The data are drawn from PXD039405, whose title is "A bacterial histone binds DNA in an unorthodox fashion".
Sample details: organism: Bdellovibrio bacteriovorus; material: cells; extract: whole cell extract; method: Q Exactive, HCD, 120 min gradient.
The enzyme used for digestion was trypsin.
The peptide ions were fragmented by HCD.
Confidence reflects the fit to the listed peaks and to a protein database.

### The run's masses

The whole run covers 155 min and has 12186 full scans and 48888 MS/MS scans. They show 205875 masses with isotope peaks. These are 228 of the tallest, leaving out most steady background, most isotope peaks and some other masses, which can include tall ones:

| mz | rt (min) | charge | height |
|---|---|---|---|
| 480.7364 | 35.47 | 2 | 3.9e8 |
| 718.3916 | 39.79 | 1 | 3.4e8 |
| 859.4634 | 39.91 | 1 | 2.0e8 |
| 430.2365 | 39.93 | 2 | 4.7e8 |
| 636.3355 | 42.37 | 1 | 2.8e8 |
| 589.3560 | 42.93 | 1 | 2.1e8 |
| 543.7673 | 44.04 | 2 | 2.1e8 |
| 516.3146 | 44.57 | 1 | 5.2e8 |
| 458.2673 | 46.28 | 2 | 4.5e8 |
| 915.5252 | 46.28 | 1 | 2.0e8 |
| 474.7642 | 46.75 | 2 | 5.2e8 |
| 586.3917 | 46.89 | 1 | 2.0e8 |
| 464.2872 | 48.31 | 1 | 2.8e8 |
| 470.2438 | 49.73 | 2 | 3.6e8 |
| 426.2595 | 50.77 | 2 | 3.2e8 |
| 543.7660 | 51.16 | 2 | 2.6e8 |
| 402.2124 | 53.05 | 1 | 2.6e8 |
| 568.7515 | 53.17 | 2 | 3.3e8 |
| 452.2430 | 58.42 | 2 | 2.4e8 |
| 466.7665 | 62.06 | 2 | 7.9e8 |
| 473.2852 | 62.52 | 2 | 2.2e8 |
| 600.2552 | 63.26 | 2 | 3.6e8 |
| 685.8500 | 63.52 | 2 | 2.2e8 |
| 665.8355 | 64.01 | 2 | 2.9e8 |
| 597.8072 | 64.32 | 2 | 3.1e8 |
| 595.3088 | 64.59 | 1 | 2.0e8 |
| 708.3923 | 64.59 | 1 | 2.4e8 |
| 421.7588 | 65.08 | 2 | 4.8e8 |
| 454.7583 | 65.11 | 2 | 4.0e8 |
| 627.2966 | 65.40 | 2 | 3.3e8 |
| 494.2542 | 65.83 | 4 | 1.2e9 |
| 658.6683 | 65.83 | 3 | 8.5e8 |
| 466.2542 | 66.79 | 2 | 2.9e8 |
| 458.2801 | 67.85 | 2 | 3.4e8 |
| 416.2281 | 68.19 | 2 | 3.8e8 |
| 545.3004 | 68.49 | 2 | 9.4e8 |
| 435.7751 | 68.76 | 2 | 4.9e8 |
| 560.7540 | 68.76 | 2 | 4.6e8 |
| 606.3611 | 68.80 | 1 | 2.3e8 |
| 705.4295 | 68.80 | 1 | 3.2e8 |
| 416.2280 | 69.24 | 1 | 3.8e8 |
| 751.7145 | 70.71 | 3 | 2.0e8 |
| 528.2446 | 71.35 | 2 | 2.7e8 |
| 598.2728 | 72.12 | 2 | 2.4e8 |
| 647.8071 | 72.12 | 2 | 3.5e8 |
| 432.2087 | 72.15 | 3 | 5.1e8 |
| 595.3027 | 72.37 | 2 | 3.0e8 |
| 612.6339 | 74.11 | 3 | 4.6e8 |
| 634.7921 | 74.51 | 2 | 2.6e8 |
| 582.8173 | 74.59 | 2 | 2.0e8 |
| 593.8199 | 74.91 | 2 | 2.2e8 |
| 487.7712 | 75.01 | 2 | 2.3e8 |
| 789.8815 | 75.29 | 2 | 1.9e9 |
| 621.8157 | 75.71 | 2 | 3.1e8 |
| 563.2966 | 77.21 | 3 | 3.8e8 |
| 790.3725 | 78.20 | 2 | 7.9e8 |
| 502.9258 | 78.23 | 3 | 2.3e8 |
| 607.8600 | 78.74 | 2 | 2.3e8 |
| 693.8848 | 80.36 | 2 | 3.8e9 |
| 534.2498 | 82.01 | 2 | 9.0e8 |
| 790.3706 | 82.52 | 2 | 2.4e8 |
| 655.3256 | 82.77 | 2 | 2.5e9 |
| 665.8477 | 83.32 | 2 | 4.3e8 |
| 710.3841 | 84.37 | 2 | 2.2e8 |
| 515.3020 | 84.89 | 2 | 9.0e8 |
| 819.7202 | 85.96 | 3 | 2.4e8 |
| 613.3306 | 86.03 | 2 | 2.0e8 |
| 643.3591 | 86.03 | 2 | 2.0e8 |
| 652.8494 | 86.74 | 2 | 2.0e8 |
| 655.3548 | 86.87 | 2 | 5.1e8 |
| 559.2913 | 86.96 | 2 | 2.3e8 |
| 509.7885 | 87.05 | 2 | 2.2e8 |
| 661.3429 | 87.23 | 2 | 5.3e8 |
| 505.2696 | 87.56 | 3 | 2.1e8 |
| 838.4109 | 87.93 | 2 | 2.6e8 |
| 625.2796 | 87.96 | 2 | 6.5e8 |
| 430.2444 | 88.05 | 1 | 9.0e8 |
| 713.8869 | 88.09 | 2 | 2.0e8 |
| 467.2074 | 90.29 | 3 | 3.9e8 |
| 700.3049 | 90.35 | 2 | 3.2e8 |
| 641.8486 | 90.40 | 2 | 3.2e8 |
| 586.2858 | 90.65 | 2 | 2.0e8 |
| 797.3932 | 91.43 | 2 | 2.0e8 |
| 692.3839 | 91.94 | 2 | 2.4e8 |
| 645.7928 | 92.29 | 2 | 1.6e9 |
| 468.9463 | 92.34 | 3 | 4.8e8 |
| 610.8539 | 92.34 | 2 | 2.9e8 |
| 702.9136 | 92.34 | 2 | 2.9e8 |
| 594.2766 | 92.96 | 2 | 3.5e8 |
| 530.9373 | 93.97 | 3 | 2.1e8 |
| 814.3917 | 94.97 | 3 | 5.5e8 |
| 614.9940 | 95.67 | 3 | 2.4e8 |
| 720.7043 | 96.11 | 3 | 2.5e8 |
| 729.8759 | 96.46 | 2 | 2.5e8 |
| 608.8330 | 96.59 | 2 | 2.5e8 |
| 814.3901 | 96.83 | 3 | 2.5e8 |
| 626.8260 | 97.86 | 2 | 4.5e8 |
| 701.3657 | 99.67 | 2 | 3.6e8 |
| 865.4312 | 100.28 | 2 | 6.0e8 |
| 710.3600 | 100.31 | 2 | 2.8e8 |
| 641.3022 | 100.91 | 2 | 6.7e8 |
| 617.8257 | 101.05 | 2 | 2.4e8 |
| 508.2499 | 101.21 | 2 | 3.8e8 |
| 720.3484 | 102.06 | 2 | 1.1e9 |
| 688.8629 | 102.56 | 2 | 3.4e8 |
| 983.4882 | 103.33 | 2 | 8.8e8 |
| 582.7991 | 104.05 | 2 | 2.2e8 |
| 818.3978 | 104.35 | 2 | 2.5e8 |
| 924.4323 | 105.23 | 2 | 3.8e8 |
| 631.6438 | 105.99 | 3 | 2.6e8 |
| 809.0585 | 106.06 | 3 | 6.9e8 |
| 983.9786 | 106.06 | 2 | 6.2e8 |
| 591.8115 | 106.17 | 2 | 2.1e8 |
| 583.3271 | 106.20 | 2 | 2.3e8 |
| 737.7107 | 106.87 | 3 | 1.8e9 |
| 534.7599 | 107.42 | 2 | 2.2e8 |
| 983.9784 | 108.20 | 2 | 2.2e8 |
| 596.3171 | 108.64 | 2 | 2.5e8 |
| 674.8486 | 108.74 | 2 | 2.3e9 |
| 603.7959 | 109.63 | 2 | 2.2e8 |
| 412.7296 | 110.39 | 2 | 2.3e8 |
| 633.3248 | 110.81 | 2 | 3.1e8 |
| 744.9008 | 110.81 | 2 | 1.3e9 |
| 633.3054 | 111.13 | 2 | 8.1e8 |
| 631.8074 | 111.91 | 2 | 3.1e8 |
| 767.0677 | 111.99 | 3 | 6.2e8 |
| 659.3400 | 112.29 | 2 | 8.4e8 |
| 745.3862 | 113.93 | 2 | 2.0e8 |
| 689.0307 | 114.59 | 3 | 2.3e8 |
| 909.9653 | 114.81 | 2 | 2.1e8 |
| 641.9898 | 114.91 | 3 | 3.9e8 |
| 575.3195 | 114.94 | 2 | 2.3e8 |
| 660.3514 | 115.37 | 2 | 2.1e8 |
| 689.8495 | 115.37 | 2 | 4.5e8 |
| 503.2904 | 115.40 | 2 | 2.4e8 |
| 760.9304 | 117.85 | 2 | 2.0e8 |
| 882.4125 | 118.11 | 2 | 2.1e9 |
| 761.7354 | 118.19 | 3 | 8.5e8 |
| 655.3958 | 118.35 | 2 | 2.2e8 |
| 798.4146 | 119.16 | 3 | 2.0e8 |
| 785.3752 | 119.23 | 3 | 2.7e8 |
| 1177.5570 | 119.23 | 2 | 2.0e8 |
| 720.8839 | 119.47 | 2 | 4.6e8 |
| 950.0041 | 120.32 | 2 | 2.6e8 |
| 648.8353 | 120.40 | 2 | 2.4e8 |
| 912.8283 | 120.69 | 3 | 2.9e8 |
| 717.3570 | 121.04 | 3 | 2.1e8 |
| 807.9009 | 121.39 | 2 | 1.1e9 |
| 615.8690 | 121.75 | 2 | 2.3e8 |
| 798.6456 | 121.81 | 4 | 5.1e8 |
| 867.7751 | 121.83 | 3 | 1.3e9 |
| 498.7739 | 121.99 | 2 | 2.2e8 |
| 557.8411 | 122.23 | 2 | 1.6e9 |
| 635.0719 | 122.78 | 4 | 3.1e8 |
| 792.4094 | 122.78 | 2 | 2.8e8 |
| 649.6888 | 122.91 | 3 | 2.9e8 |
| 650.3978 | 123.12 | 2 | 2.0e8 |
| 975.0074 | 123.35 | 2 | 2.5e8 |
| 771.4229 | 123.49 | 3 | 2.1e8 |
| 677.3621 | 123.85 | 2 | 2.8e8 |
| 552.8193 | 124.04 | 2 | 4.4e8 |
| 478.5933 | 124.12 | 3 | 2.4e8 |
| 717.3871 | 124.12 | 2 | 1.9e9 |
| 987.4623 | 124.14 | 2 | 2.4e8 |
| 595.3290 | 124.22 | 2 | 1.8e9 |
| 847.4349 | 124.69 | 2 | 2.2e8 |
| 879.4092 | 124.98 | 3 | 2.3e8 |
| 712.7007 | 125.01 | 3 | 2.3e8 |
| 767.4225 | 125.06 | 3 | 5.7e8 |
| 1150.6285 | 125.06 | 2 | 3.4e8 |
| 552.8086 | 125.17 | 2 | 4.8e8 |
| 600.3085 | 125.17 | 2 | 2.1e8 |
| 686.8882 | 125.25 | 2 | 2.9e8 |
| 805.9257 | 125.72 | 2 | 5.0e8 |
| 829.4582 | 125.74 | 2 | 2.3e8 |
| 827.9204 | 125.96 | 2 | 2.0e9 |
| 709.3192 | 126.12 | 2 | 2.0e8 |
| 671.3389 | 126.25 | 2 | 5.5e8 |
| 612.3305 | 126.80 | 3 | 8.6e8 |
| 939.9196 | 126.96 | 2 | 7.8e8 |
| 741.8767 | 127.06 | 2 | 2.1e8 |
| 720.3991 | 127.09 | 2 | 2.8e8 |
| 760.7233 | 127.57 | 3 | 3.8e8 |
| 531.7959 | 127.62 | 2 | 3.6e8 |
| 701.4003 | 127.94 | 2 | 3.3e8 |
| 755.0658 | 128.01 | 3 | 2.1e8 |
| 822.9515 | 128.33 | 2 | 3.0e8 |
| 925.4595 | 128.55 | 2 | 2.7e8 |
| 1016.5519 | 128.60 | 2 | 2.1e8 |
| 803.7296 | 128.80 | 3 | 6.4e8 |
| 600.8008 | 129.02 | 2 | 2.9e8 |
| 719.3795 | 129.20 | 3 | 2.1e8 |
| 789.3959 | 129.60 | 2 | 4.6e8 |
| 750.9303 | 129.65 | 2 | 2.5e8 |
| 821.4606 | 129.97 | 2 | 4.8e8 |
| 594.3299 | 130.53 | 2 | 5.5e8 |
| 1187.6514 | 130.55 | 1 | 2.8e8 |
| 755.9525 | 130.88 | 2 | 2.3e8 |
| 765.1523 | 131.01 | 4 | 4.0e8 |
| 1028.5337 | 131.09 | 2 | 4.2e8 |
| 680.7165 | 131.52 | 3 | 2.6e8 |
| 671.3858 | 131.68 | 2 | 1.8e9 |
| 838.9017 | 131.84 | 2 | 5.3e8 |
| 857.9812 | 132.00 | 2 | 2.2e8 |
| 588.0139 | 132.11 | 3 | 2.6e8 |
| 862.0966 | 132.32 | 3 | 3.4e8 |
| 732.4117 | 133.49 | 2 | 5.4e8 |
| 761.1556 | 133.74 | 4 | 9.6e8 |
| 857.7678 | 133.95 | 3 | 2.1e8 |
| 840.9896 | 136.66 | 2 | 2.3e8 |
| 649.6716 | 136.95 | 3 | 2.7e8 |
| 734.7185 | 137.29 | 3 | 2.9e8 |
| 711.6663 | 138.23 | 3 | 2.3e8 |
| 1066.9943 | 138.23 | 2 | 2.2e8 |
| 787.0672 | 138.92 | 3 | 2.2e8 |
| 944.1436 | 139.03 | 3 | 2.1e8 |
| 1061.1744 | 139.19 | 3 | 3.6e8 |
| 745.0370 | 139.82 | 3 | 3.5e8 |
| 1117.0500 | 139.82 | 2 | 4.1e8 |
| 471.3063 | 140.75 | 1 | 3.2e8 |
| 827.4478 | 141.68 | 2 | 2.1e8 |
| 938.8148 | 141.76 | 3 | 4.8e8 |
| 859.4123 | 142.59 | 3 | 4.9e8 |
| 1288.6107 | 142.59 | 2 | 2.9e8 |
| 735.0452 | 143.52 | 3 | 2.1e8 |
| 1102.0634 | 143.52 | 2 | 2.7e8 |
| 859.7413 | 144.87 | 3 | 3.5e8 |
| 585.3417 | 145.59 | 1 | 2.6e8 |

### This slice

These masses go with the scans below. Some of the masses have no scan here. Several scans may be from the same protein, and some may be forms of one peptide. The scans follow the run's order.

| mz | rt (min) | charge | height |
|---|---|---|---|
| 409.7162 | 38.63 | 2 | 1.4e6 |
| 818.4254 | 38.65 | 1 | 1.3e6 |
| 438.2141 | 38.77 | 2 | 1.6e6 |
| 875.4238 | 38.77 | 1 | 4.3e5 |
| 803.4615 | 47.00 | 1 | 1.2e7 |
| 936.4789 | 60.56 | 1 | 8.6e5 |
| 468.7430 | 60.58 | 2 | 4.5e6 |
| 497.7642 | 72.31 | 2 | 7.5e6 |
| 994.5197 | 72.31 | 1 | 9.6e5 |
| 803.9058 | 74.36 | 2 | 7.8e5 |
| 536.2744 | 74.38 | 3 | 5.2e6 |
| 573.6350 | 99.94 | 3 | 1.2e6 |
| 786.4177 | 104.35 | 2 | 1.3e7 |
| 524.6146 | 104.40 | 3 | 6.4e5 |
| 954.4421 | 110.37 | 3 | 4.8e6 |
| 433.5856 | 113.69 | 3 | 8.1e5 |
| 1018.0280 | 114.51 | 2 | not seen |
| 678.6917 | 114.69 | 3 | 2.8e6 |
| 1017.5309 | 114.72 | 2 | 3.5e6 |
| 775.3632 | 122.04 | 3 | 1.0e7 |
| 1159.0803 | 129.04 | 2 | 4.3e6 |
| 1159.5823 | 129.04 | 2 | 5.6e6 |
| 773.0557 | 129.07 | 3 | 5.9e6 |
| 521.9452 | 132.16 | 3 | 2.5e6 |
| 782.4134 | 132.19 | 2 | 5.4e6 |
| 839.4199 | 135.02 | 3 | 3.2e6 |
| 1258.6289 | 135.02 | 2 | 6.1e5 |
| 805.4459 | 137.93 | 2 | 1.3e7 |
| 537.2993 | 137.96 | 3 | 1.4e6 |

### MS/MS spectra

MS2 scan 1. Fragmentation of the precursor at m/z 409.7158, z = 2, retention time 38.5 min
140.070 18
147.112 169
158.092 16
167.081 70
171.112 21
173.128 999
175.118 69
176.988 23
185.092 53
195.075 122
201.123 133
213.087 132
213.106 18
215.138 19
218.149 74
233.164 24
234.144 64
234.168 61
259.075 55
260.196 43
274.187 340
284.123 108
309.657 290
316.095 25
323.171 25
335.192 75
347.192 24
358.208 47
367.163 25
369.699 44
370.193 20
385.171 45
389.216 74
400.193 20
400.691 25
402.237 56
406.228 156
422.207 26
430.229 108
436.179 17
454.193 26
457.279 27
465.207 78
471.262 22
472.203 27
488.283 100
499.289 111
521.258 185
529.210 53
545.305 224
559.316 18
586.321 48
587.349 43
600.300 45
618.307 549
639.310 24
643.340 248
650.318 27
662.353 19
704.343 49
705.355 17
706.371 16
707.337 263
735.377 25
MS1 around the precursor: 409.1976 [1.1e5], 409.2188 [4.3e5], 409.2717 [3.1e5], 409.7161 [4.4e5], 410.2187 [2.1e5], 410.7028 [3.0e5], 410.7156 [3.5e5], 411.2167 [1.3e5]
Annotated peaks: 147.11 (y_1) | 234.14 (y_2) | 335.19 (y_3) | 406.23 (y_4) | 521.26 (y_5) | 618.31 (y_6) | 309.66 (y_6^2) | 201.12 (b_2) | 600.30 (y_6-H2O) | 173.13 (a_2) | 185.09 (int(PD-CO)) | 213.09 (int(PD)) | 284.12 (int(PDA)) | 385.17 (int(PDAT)) | 472.20 (int(PDATS))
Best hit: SIPDATSK
Probability correct: 0.99
Lower-ranked matches: -

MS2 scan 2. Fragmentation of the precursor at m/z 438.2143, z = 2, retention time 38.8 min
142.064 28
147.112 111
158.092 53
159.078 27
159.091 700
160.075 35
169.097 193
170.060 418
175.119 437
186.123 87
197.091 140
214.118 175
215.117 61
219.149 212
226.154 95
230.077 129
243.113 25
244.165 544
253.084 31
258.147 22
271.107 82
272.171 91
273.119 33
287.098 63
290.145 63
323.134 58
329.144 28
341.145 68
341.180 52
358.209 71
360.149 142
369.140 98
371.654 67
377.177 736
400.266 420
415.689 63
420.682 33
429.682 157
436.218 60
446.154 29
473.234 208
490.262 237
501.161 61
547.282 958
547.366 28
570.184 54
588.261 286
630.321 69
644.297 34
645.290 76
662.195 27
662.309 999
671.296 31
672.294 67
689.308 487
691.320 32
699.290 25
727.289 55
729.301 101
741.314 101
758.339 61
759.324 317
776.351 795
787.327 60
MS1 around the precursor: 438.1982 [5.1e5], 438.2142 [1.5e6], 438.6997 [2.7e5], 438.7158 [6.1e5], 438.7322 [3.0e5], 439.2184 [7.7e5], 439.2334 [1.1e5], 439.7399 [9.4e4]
Annotated peaks: 175.12 (y_1) | 290.15 (y_2) | 377.18 (y_3) | 490.26 (y_4) | 547.28 (y_5) | 662.31 (y_6) | 776.35 (y_7) | 214.12 (b_2) | 329.14 (b_3) | 158.09 (y_1-NH3) | 273.12 (y_2-NH3) | 360.15 (y_3-NH3) | 473.23 (y_4-NH3) | 644.30 (y_6-H2O) | 758.34 (y_7-H2O) | 759.32 (y_7-NH3) | 197.09 (b_2-NH3) | 369.14 (b_4-NH3) | 186.12 (a_2) | 230.08 (int(ND)) | 258.15 (int(GIS)) | 287.10 (int(NDG))
Best hit: VNDGISDR
Probability correct: 0.99
Lower-ranked matches: -

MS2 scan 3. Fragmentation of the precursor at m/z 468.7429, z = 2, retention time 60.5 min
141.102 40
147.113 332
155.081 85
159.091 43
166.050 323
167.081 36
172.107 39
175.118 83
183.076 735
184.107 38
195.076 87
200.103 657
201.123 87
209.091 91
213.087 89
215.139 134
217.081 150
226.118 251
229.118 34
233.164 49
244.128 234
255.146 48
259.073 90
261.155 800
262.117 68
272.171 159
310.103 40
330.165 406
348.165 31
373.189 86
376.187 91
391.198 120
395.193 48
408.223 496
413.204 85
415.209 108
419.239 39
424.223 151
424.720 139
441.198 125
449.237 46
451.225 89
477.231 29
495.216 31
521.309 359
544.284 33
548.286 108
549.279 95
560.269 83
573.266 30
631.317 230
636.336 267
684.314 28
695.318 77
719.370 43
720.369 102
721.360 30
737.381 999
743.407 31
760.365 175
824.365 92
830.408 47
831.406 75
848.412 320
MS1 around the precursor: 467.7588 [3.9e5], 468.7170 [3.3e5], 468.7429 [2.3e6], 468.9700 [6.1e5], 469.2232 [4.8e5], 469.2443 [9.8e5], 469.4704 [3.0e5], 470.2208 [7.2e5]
Annotated peaks: 147.11 (y_1) | 261.16 (y_2) | 408.22 (y_3) | 521.31 (y_4) | 636.34 (y_5) | 737.38 (y_6) | 200.10 (b_2) | 244.13 (y_2-NH3) | 391.20 (y_3-NH3) | 719.37 (y_6-H2O) | 848.41 (y_7-NH3) | 424.22 (y_7-H2O^2) | 183.08 (b_2-NH3) | 172.11 (a_2) | 201.12 (int(DL-CO)) | 217.08 (int(TD)) | 229.12 (int(DL)) | 262.12 (int(FN)) | 330.17 (int(TDL)) | 376.19 (int(DLF)) | 477.23 (int(TDLF))
Best hit: AQTDLFNK
Probability correct: 0.99
Lower-ranked matches: -

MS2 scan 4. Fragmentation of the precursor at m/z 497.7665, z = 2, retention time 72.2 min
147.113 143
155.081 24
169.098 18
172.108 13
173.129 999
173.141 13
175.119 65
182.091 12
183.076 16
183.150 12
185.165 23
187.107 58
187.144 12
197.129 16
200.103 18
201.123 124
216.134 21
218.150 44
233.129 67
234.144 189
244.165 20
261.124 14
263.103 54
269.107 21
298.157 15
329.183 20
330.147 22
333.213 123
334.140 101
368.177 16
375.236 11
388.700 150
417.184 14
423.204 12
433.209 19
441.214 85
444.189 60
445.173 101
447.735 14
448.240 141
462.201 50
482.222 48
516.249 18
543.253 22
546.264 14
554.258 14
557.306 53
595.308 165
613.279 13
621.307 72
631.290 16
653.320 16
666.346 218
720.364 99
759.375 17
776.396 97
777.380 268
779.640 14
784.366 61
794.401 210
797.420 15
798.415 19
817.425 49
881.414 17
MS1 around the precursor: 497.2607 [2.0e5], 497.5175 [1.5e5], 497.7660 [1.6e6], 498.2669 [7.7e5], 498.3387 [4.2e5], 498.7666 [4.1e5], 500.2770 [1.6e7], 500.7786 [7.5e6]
Annotated peaks: 147.11 (y_1) | 234.14 (y_2) | 333.21 (y_3) | 448.24 (y_4) | 595.31 (y_5) | 298.16 (y_5^2) | 666.35 (y_6) | 794.40 (y_7) | 201.12 (b_2) | 329.18 (b_3) | 216.13 (y_2-H2O) | 776.40 (y_7-H2O) | 777.38 (y_7-NH3) | 388.70 (y_7-H2O^2) | 173.13 (a_2) | 169.10 (int(VS-H2O)) | 172.11 (int(QA-CO)) | 187.11 (int(VS)) | 200.10 (int(QA)) | 263.10 (int(FD)) | 334.14 (int(AFD)) | 433.21 (int(AFDV)) | 462.20 (int(QAFD))
Best hit: SIQAFDVSK
Probability correct: 0.99
Lower-ranked matches: -

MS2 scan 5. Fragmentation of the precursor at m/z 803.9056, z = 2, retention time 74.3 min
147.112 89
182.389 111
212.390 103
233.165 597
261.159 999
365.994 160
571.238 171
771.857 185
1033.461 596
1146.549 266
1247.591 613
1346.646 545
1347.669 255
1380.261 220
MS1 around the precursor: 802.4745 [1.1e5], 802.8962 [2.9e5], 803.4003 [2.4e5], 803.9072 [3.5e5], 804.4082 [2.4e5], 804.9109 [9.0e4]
Annotated peaks: 147.11 (y_1) | 1033.46 (y_8) | 1146.55 (y_9) | 1247.59 (y_10) | 1346.65 (y_11) | 261.16 (b_2) | 233.17 (a_2)
Best hit: LFVTLDENNREEK
Probability correct: 0.90
Lower-ranked matches: -

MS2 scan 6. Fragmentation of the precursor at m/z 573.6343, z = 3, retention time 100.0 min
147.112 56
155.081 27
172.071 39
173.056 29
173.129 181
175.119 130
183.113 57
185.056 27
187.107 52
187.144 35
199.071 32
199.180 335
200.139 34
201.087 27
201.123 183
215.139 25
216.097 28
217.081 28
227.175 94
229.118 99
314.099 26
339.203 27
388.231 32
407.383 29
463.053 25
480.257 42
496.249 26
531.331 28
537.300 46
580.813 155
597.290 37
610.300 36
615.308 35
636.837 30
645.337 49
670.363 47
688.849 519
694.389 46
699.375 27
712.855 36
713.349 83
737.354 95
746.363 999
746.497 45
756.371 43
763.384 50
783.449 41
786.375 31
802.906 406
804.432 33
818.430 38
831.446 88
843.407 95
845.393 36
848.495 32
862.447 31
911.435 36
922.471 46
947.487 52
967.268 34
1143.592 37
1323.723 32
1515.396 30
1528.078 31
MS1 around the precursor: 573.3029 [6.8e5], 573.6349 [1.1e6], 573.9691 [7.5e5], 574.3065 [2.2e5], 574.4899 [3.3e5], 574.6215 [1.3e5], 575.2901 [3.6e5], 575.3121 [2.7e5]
Annotated peaks: 175.12 (y_1) | 537.30 (y_8^2) | 580.81 (y_9^2) | 645.34 (y_10^2) | 688.85 (y_11^2) | 746.36 (y_12^2) | 802.91 (y_13^2) | 227.18 (b_2) | 670.36 (y_5-NH3) | 783.45 (y_6-NH3) | 1143.59 (y_9-NH3) | 737.35 (y_12-H2O^2) | 763.38 (b_13-H2O^2) | 199.18 (a_2) | 199.07 (int(SE-H2O)) | 201.12 (int(LD-CO)) | 217.08 (int(SE)) | 229.12 (int(LD))
Best hit: ILDSESSWIELNRR isolated at M+1
Probability correct: 0.99
Lower-ranked matches: -

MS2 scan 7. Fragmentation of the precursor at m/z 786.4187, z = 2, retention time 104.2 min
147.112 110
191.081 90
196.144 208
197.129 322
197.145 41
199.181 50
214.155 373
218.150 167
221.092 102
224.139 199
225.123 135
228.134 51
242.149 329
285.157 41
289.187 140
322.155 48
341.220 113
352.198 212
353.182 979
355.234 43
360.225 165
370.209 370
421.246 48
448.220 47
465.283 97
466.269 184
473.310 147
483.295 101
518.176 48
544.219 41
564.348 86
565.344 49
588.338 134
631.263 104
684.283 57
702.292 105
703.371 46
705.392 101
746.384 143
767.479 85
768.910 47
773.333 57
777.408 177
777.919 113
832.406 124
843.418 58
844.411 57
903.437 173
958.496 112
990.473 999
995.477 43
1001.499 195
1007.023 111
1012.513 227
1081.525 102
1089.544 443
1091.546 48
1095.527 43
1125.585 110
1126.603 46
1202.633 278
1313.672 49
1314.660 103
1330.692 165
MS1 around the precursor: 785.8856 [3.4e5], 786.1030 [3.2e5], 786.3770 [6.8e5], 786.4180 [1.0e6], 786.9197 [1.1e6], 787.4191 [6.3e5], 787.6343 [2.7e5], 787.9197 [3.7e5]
Annotated peaks: 147.11 (y_1) | 218.15 (y_2) | 289.19 (y_3) | 360.23 (y_4) | 473.31 (y_5) | 588.34 (y_6) | 703.37 (y_7) | 832.41 (y_8) | 903.44 (y_9) | 990.47 (y_10) | 1089.54 (y_11) | 1202.63 (y_12) | 1330.69 (y_13) | 242.15 (b_2) | 370.21 (b_3) | 483.30 (b_4) | 1313.67 (y_13-NH3) | 224.14 (b_2-H2O) | 225.12 (b_2-NH3) | 352.20 (b_3-H2O) | 353.18 (b_3-NH3) | 465.28 (b_4-H2O) | 466.27 (b_4-NH3) | 564.35 (b_5-H2O) | 565.34 (b_5-NH3) | 1081.53 (b_10-H2O) | 214.16 (a_2) | 777.41 (precursor-H2O^2) | 341.22 (int(QLV)) | 355.23 (int(LQL))
Best hit: QLQLVSAEDDLAAAK
Probability correct: 0.99
Lower-ranked matches: -

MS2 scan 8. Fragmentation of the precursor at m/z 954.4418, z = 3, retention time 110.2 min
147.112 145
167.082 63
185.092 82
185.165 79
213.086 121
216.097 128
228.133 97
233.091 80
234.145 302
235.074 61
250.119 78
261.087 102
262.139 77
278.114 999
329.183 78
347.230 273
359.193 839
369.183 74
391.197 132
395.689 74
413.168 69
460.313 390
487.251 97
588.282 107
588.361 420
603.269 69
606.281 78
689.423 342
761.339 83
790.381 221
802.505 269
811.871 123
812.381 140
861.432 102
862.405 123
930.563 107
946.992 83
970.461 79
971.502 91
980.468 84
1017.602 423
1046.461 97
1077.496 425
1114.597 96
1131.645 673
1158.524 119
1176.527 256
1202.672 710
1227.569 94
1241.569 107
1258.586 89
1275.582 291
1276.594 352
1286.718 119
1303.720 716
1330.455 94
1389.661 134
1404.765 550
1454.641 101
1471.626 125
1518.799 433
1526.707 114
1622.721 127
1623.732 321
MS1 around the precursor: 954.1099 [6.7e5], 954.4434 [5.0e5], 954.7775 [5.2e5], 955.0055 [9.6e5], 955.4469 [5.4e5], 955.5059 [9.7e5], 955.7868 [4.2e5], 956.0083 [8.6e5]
Annotated peaks: 147.11 (y_1) | 262.14 (y_2) | 359.19 (y_3) | 487.25 (y_4) | 862.41 (y_7) | 1077.50 (y_9) | 1176.53 (b_10) | 1275.58 (b_11) | 213.09 (b_2-H2O) | 1276.59 (b_11+i)
Best hit: ETEDGYRPDLVLSGSYNTNNFQPDK isolated at M+2
Probability correct: 0.90
Lower-ranked matches: -

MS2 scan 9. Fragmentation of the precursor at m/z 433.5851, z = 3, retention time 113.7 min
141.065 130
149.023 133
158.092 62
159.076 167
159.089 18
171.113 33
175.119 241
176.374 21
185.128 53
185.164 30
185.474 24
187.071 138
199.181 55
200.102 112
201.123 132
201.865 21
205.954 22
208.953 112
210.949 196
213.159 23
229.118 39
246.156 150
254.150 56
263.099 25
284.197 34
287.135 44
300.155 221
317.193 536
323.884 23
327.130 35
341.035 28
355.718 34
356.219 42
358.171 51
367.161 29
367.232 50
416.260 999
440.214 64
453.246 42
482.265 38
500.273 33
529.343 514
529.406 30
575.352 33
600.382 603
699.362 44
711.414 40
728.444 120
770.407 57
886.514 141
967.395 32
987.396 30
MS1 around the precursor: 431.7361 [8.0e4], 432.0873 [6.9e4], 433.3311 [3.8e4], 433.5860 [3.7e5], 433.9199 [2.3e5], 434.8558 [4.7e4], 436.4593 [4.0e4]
Annotated peaks: 175.12 (y_1) | 246.16 (y_2) | 317.19 (y_3) | 416.26 (y_4) | 529.34 (y_5) | 600.38 (y_6) | 728.44 (y_7) | 886.51 (y_9) | 187.07 (b_2) | 300.16 (b_3) | 500.27 (b_5) | 699.36 (b_7) | 770.41 (b_8) | 158.09 (y_1-NH3) | 711.41 (y_7-NH3) | 482.27 (b_5-H2O) | 159.08 (a_2) | 171.11 (int(VA)) | 185.13 (int(AL)) | 185.16 (int(LV-CO)) | 200.10 (int(AQ)) | 201.12 (int(LS)) | 213.16 (int(LV)) | 229.12 (int(DL)) | 284.20 (int(ALV)) | 287.14 (int(SAQ)) | 358.17 (int(SAQA))
Best hit: ADLLSAQALVAAR
Probability correct: 0.99
Lower-ranked matches: -

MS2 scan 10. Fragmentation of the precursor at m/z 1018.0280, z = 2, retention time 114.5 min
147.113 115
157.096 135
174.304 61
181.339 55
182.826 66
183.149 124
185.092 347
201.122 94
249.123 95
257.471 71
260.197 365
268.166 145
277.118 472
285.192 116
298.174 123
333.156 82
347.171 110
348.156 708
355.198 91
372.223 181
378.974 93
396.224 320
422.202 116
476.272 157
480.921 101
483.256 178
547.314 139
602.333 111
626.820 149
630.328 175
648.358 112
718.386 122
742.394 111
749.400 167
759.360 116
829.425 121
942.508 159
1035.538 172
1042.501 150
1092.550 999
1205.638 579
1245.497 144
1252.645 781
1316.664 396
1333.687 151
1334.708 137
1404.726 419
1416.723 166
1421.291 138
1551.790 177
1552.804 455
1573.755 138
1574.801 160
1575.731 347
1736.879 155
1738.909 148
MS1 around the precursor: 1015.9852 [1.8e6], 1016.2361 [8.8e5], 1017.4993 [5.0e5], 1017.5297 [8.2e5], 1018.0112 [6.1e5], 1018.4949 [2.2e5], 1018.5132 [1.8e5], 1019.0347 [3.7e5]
Annotated peaks: 147.11 (y_1) | 260.20 (y_2) | 476.27 (y_4) | 547.31 (y_5) | 648.36 (y_6) | 749.40 (y_7) | 1035.54 (y_10) | 1092.55 (y_11) | 1205.64 (y_12) | 1333.69 (y_13) | 1404.73 (y_14) | 1551.79 (y_15) | 1736.88 (y_17) | 185.09 (b_2) | 298.17 (b_3) | 355.20 (b_4) | 483.26 (b_5) | 630.33 (b_6) | 829.43 (b_8) | 942.51 (b_9) | 1316.66 (y_13-NH3) | 157.10 (a_2) | 602.33 (a_6) | 268.17 (int(PLG)) | 333.16 (int(GQF)) | 347.17 (int(QFA)) | 396.22 (int(PLGQ)) | 1552.80 (y_15+i)
Best hit: SPLGQFAQLGGTQTTATDLK isolated at M+1
Probability correct: 0.99
Lower-ranked matches: -

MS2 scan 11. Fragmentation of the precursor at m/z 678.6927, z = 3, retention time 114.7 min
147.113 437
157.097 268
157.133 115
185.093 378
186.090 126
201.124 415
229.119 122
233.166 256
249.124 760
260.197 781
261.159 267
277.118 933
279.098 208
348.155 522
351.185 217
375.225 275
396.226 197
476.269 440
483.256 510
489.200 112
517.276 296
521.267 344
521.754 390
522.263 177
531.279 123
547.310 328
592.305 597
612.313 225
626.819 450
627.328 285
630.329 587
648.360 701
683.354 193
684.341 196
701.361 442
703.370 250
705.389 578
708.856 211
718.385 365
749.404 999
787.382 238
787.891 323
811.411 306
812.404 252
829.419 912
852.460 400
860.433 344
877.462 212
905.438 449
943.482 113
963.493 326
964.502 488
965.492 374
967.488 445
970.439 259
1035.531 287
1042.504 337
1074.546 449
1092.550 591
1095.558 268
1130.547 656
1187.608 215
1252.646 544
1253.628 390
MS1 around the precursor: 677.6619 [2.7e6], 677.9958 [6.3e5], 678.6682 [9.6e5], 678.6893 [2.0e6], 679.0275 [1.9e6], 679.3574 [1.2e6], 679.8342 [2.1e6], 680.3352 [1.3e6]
Annotated peaks: 147.11 (y_1) | 260.20 (y_2) | 375.23 (y_3) | 476.27 (y_4) | 547.31 (y_5) | 648.36 (y_6) | 749.40 (y_7) | 877.46 (y_8) | 1035.53 (y_10) | 1092.55 (y_11) | 185.09 (b_2) | 483.26 (b_5) | 630.33 (b_6) | 701.36 (b_7) | 829.42 (b_8) | 860.43 (y_8-NH3) | 1074.55 (y_11-H2O) | 965.49 (y_19-NH3^2) | 612.31 (b_6-H2O) | 683.35 (b_7-H2O) | 684.34 (b_7-NH3) | 811.41 (b_8-H2O) | 812.40 (b_8-NH3) | 157.10 (a_2) | 201.12 (int(DL-CO)) | 229.12 (int(DL)) | 396.23 (int(PLGQ))
Best hit: SPLGQFAQLGGTQTTATDLK
Probability correct: 0.90
Lower-ranked matches: -

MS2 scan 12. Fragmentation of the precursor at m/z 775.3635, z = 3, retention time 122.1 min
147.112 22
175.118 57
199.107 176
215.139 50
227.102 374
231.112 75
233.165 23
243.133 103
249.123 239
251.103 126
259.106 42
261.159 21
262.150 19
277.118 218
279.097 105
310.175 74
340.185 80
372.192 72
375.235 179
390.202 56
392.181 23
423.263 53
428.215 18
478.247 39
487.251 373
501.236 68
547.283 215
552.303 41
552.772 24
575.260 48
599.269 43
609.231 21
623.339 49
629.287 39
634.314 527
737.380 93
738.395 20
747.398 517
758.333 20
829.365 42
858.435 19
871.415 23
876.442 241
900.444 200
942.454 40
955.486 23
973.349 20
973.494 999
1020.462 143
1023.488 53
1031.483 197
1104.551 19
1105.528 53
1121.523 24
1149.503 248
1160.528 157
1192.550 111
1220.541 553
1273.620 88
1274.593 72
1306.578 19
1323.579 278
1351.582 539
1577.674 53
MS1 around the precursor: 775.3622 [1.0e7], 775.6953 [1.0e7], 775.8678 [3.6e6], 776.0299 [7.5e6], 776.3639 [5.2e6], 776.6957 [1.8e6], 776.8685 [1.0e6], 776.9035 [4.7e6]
Annotated peaks: 175.12 (y_1) | 262.15 (y_2) | 375.24 (y_3) | 547.28 (y_5) | 747.40 (y_7) | 876.44 (y_8) | 973.49 (y_9) | 487.25 (y_9^2) | 552.77 (y_10^2) | 1023.49 (y_18^2) | 279.10 (b_2) | 392.18 (b_3) | 1020.46 (b_8) | 1149.50 (b_9) | 575.26 (b_9^2) | 1220.54 (b_10) | 1351.58 (b_11) | 1577.67 (b_13) | 858.44 (y_8-H2O) | 955.49 (y_9-H2O) | 478.25 (y_9-H2O^2) | 251.10 (a_2) | 1192.55 (a_10) | 1323.58 (a_11) | 199.11 (int(PE-CO)) | 215.14 (int(LE-CO)) | 227.10 (int(PE)) | 243.13 (int(LE)) | 340.19 (int(PEI)) | 599.27 (int(PEISGD))
Best hit: DYLELRDDEAMPEISGDISR
Probability correct: 0.99
Lower-ranked matches: -

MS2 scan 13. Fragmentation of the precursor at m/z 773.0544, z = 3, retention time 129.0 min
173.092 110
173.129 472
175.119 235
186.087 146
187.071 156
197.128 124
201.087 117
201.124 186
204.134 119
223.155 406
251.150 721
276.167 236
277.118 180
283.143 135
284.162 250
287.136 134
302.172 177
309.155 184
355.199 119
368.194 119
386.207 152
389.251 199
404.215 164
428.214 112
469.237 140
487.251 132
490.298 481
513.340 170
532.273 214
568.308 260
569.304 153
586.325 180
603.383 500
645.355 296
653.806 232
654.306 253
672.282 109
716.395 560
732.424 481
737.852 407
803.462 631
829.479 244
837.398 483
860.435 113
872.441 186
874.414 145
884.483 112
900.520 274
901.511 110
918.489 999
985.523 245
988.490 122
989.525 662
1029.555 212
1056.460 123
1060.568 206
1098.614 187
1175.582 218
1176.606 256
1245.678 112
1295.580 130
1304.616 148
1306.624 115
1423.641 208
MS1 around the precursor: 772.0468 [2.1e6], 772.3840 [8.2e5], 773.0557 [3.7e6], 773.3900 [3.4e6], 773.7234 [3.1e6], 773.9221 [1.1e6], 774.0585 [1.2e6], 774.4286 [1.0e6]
Annotated peaks: 175.12 (y_1) | 276.17 (y_2) | 389.25 (y_3) | 490.30 (y_4) | 603.38 (y_5) | 732.42 (y_6) | 803.46 (y_7) | 918.49 (y_8) | 989.53 (y_9) | 1060.57 (y_10) | 1175.58 (y_11) | 201.12 (b_2) | 302.17 (b_3) | 487.25 (b_5) | 586.33 (b_6) | 884.48 (b_9) | 284.16 (b_3-H2O) | 355.20 (b_4-H2O) | 469.24 (b_5-H2O) | 568.31 (b_6-H2O) | 173.13 (a_2) | 173.09 (int(TA)) | 186.09 (int(AN)) | 187.07 (int(DA)) | 201.09 (int(AE)) | 287.14 (int(TAN)) | 428.21 (int(INAE))
Best hit: SITANVINAEEDAADAELTLTR
Probability correct: 0.99
Lower-ranked matches: -

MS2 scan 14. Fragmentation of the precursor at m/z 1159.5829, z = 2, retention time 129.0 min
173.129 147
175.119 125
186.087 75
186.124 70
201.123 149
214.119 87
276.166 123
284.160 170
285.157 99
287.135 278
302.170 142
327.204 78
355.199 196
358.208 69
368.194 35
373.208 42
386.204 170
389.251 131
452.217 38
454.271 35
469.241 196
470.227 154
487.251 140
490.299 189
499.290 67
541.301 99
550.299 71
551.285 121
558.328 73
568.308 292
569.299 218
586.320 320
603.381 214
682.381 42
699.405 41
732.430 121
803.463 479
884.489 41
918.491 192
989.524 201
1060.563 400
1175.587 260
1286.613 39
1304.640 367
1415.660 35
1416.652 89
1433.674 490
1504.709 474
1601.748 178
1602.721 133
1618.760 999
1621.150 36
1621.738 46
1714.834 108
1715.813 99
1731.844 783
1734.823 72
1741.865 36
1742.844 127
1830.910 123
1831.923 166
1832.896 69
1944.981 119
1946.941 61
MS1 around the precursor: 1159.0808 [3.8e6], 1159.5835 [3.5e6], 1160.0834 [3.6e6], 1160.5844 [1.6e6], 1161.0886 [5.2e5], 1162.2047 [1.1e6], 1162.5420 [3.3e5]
Annotated peaks: 175.12 (y_1) | 276.17 (y_2) | 389.25 (y_3) | 490.30 (y_4) | 603.38 (y_5) | 732.43 (y_6) | 803.46 (y_7) | 918.49 (y_8) | 989.52 (y_9) | 1060.56 (y_10) | 1175.59 (y_11) | 1304.64 (y_12) | 1433.67 (y_13) | 1504.71 (y_14) | 1618.76 (y_15) | 1731.84 (y_16) | 1830.91 (y_17) | 201.12 (b_2) | 302.17 (b_3) | 373.21 (b_4) | 487.25 (b_5) | 586.32 (b_6) | 699.41 (b_7) | 884.49 (b_9) | 1286.61 (y_12-H2O) | 1415.66 (y_13-H2O) | 1416.65 (y_13-NH3) | 284.16 (b_3-H2O) | 355.20 (b_4-H2O) | 469.24 (b_5-H2O) | 470.23 (b_5-NH3) | 568.31 (b_6-H2O) | 569.30 (b_6-NH3) | 682.38 (b_7-NH3) | 173.13 (a_2) | 558.33 (a_6) | 186.09 (int(AN)) | 186.12 (int(NV-CO)) | 214.12 (int(NV)) | 285.16 (int(ANV)) | 287.14 (int(TAN)) | 327.20 (int(NVI)) | 386.20 (int(TANV)) | 1831.92 (y_17+i)
Best hit: SITANVINAEEDAADAELTLTR isolated at M+1
Probability correct: 0.99
Lower-ranked matches: -

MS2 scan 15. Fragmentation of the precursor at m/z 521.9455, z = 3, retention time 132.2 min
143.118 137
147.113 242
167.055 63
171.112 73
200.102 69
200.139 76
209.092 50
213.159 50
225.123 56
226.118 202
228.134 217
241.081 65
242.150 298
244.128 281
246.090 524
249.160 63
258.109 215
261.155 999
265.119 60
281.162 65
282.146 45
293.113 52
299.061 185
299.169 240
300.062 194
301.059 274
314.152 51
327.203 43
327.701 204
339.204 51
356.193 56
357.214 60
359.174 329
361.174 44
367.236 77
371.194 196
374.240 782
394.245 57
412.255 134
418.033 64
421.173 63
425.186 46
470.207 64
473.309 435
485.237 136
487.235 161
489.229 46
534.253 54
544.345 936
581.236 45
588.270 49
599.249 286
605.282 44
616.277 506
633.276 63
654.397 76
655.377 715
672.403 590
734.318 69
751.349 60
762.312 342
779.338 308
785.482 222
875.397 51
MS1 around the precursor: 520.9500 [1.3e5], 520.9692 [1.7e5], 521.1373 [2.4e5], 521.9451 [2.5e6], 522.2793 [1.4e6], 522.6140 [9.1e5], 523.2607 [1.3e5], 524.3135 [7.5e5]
Annotated peaks: 147.11 (y_1) | 261.16 (y_2) | 374.24 (y_3) | 473.31 (y_4) | 544.35 (y_5) | 672.40 (y_6) | 785.48 (y_7) | 246.09 (b_2) | 359.17 (b_3) | 487.24 (b_4) | 616.28 (b_5) | 779.34 (b_6) | 244.13 (y_2-NH3) | 357.21 (y_3-NH3) | 655.38 (y_6-NH3) | 470.21 (b_4-NH3) | 599.25 (b_5-NH3) | 762.31 (b_6-NH3) | 875.40 (b_7-NH3) | 751.35 (a_6) | 143.12 (int(AV-CO)) | 171.11 (int(AV)) | 200.10 (int(QA)) | 200.14 (int(NL-CO)) | 213.16 (int(VI)) | 228.13 (int(NL)) | 242.15 (int(LQ)) | 258.11 (int(QE)) | 265.12 (int(EY-CO)) | 293.11 (int(EY)) | 299.17 (int(QAV)) | 327.20 (int(VIN)) | 356.19 (int(NLQ)) | 371.19 (int(LQE)) | 412.26 (int(LQAV)) | 421.17 (int(QEY)) | 485.24 (int(NLQE)) | 534.25 (int(LQEY))
Best hit: MNLQEYLQAVINK
Probability correct: 0.99
Lower-ranked matches: -

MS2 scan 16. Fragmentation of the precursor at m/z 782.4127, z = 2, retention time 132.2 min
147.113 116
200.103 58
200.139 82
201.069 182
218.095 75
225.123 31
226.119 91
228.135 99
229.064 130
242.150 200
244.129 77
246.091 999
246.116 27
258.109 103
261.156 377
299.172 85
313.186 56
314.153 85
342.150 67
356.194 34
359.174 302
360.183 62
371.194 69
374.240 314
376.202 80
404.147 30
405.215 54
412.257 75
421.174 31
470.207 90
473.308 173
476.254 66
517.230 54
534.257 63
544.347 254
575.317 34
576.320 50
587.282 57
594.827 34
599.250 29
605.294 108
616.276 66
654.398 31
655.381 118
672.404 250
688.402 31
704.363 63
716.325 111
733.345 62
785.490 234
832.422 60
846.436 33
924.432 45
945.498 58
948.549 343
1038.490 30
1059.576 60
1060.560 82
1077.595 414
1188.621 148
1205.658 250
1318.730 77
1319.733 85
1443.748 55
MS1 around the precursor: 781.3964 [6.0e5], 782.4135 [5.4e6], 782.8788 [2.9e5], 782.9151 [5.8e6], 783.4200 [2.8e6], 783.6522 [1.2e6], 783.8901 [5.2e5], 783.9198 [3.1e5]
Same neutral mass as scan 15, in a different charge state and at about the same time. Shared peaks include that scan's b_5, y_1, y_2, y_3, y_4, y_5, y_6 and y_7.
Annotated peaks: 147.11 (y_1) | 261.16 (y_2) | 374.24 (y_3) | 473.31 (y_4) | 544.35 (y_5) | 672.40 (y_6) | 785.49 (y_7) | 948.55 (y_8) | 1077.60 (y_9) | 1205.66 (y_10) | 1318.73 (y_11) | 246.09 (b_2) | 359.17 (b_3) | 616.28 (b_5) | 244.13 (y_2-NH3) | 655.38 (y_6-NH3) | 1059.58 (y_9-H2O) | 1060.56 (y_9-NH3) | 1188.62 (y_10-NH3) | 229.06 (b_2-NH3) | 342.15 (b_3-NH3) | 470.21 (b_4-NH3) | 599.25 (b_5-NH3) | 218.10 (a_2) | 200.10 (int(QA)) | 200.14 (int(NL-CO)) | 228.14 (int(NL)) | 242.15 (int(LQ)) | 258.11 (int(QE)) | 299.17 (int(QAV)) | 313.19 (int(LQA)) | 356.19 (int(NLQ)) | 371.19 (int(LQE)) | 405.22 (int(YLQ)) | 412.26 (int(LQAV)) | 421.17 (int(QEY)) | 476.25 (int(YLQA)) | 534.26 (int(LQEY)) | 1319.73 (y_11+i)
Best hit: MNLQEYLQAVINK
Probability correct: 0.99
Lower-ranked matches: -

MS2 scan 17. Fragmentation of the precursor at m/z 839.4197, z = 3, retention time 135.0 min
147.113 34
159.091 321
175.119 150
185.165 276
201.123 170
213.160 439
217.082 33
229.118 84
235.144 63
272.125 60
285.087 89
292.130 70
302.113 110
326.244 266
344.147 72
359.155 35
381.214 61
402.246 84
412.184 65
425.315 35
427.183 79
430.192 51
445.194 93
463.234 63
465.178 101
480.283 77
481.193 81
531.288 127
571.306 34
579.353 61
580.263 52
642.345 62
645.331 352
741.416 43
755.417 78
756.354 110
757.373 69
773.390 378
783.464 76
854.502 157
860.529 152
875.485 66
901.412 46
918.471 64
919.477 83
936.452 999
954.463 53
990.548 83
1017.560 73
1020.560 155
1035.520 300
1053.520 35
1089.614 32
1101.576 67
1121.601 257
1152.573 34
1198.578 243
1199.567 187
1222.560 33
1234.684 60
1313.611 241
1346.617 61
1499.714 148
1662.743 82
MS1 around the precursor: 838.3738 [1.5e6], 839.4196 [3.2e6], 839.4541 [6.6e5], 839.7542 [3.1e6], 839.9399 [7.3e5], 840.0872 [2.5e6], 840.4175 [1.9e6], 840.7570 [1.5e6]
Annotated peaks: 175.12 (y_1) | 402.25 (y_3) | 531.29 (y_4) | 645.33 (y_5) | 773.39 (y_6) | 936.45 (y_7) | 1035.52 (y_8) | 1198.58 (y_9) | 1313.61 (y_10) | 1662.74 (y_12) | 213.16 (b_2) | 326.24 (b_3) | 425.32 (b_4) | 783.46 (b_8) | 854.50 (b_9) | 1017.56 (b_10) | 185.17 (a_2) | 272.13 (int(AEA)) | 292.13 (int(YQ)) | 302.11 (int(WD)) | 359.16 (int(SAEA)) | 465.18 (int(YWD)) | 159.09 (Imm-W)
Best hit: VLLVSAEAAYWDYVYQNENLR
Probability correct: 0.99
Lower-ranked matches: -
Probable co-eluting peptide: DIDTLTC(cam)PALVVFSK (2+, m/z 839.94): 147.11 (y_1) | 229.12 (b_2) | 344.15 (b_3) | 381.21 (y_3) | 445.19 (b_4) | 480.28 (y_4) | 579.35 (y_5) | 860.53 (y_8) | 1020.56 (y_9) | 1121.60 (y_10) | 1234.68 (y_11)

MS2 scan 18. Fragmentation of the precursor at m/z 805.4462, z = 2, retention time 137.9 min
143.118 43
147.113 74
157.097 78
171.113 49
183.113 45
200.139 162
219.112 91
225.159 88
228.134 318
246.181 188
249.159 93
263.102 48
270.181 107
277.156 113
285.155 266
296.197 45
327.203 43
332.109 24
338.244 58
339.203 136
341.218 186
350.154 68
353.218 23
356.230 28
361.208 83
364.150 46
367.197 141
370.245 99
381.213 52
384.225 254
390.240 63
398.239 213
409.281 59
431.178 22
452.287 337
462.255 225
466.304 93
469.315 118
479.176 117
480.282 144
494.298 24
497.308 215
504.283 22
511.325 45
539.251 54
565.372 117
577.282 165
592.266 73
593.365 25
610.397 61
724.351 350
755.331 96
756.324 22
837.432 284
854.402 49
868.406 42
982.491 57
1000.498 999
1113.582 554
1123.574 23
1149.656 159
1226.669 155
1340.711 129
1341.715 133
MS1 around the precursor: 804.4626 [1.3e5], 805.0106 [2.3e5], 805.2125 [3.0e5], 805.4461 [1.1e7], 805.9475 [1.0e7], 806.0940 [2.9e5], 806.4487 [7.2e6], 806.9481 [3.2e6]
Annotated peaks: 147.11 (y_1) | 246.18 (y_2) | 361.21 (y_3) | 462.26 (y_4) | 577.28 (y_5) | 724.35 (y_6) | 837.43 (y_7) | 1000.50 (y_8) | 1113.58 (y_9) | 1226.67 (y_10) | 1340.71 (y_11) | 157.10 (b_2) | 270.18 (b_3) | 384.23 (b_4) | 497.31 (b_5) | 610.40 (b_6) | 982.49 (y_8-H2O) | 367.20 (b_4-NH3) | 480.28 (b_5-NH3) | 593.37 (b_6-NH3) | 356.23 (a_4) | 469.32 (a_5) | 143.12 (int(GL-CO)) | 171.11 (int(GL)) | 200.14 (int(LN-CO)) | 228.13 (int(LN)) | 249.16 (int(IY-CO)) | 263.10 (int(FD)) | 277.16 (int(IY)) | 285.16 (int(GLN)) | 332.11 (int(DTD)) | 341.22 (int(LNL)) | 364.15 (int(FDT)) | 390.24 (int(LIY)) | 398.24 (int(GLNL)) | 431.18 (int(DTDV)) | 479.18 (int(FDTD)) | 504.28 (int(NLIY)) | 539.25 (int(YLFD)) | 1341.72 (y_11+i)
Best hit: VGLNLIYLFDTDVK
Probability correct: 0.99
Lower-ranked matches: -

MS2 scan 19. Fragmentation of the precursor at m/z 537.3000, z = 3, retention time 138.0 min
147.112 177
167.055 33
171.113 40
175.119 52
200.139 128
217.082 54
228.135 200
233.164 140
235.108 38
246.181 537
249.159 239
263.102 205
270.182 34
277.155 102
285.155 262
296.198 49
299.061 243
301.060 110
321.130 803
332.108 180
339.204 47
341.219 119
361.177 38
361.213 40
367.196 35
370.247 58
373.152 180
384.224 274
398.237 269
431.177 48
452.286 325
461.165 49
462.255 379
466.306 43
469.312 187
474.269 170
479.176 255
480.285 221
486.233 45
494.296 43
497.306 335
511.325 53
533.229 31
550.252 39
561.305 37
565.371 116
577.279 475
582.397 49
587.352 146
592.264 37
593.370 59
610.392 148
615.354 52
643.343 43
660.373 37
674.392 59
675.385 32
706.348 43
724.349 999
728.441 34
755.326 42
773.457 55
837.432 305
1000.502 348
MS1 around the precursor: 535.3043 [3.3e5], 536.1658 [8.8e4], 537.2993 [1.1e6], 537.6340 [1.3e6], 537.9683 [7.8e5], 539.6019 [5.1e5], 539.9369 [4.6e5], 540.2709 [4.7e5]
Same neutral mass as scan 18, in a different charge state and at about the same time. The peaks in common include that scan's y_1, y_2, y_3, y_4, y_5, y_6, y_7 and y_8.
Annotated peaks: 147.11 (y_1) | 246.18 (y_2) | 361.21 (y_3) | 462.26 (y_4) | 577.28 (y_5) | 724.35 (y_6) | 837.43 (y_7) | 1000.50 (y_8) | 270.18 (b_3) | 384.22 (b_4) | 497.31 (b_5) | 610.39 (b_6) | 773.46 (b_7) | 706.35 (y_6-H2O) | 367.20 (b_4-NH3) | 480.29 (b_5-NH3) | 593.37 (b_6-NH3) | 469.31 (a_5) | 582.40 (a_6) | 171.11 (int(GL)) | 200.14 (int(LN-CO)) | 217.08 (int(DT)) | 228.14 (int(LN)) | 235.11 (int(FD-CO)) | 249.16 (int(IY-CO)) | 263.10 (int(FD)) | 277.16 (int(IY)) | 285.16 (int(GLN)) | 332.11 (int(DTD)) | 341.22 (int(LNL)) | 398.24 (int(GLNL)) | 431.18 (int(DTDV)) | 479.18 (int(FDTD))
Best hit: VGLNLIYLFDTDVK
Probability correct: 0.99
Lower-ranked matches: -

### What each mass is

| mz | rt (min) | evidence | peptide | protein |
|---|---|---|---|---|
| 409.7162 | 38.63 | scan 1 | SIPDATSK | Uncharacterized protein (Q6MM47) |
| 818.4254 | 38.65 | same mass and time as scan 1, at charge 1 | SIPDATSK | Uncharacterized protein (Q6MM47) |
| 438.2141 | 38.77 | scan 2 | VNDGISDR | Uncharacterized protein (Q6MM47) |
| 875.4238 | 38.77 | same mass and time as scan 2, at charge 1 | VNDGISDR | Uncharacterized protein (Q6MM47) |
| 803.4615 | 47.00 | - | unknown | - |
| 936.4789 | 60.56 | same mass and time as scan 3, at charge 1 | AQTDLFNK | Uncharacterized protein (Q6MM47) |
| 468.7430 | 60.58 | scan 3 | AQTDLFNK | Uncharacterized protein (Q6MM47) |
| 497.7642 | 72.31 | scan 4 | SIQAFDVSK | Uncharacterized protein (Q6MM47) |
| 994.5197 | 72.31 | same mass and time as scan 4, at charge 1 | SIQAFDVSK | Uncharacterized protein (Q6MM47) |
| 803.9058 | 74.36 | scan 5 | LFVTLDENNREEK | Uncharacterized protein (Q6MM47) |
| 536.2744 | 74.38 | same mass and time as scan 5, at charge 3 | LFVTLDENNREEK | Uncharacterized protein (Q6MM47) |
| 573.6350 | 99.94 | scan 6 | ILDSESSWIELNRR isolated at M+1 | Uncharacterized protein (Q6MM47) |
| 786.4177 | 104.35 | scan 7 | QLQLVSAEDDLAAAK | Uncharacterized protein (Q6MM47) |
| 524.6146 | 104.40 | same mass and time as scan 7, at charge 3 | QLQLVSAEDDLAAAK | Uncharacterized protein (Q6MM47) |
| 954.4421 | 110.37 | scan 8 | ETEDGYRPDLVLSGSYNTNNFQPDK isolated at M+2 | Uncharacterized protein (Q6MM47) |
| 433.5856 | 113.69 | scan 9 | ADLLSAQALVAAR | Uncharacterized protein (Q6MM47) |
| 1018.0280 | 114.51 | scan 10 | SPLGQFAQLGGTQTTATDLK isolated at M+1 | Uncharacterized protein (Q6MM47) |
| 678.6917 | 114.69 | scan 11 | SPLGQFAQLGGTQTTATDLK | Uncharacterized protein (Q6MM47) |
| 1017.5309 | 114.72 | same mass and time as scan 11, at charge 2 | SPLGQFAQLGGTQTTATDLK | Uncharacterized protein (Q6MM47) |
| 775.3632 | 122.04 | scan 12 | DYLELRDDEAMPEISGDISR | Uncharacterized protein (Q6MM47) |
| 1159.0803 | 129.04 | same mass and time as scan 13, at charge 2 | SITANVINAEEDAADAELTLTR | Uncharacterized protein (Q6MM47) |
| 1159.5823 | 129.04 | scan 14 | SITANVINAEEDAADAELTLTR isolated at M+1 | Uncharacterized protein (Q6MM47) |
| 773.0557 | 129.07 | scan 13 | SITANVINAEEDAADAELTLTR | Uncharacterized protein (Q6MM47) |
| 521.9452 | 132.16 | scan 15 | MNLQEYLQAVINK | Uncharacterized protein (Q6MM47) |
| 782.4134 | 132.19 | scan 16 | MNLQEYLQAVINK | Uncharacterized protein (Q6MM47) |
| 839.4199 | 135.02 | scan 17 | VLLVSAEAAYWDYVYQNENLR | Uncharacterized protein (Q6MM47) |
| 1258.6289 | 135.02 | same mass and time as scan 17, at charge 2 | VLLVSAEAAYWDYVYQNENLR | Uncharacterized protein (Q6MM47) |
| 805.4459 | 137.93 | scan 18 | VGLNLIYLFDTDVK | Uncharacterized protein (Q6MM47) |
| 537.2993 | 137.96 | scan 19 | VGLNLIYLFDTDVK | Uncharacterized protein (Q6MM47) |

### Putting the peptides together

- Scans 1, 2, 3, 4, 5, 6, 7, 8, 9, 10, 11, 12, 13, 14, 15, 16, 17, 18 and 19: 15 peptides of Uncharacterized protein (Bd1797, Q6MM47). These scans cover residues 25-37, 40-48, 77-96, 178-198, 218-253, 258-277, 313-345, 356-369, 391-404, 428-435, 438-459 and 473-485 of its 485 residues.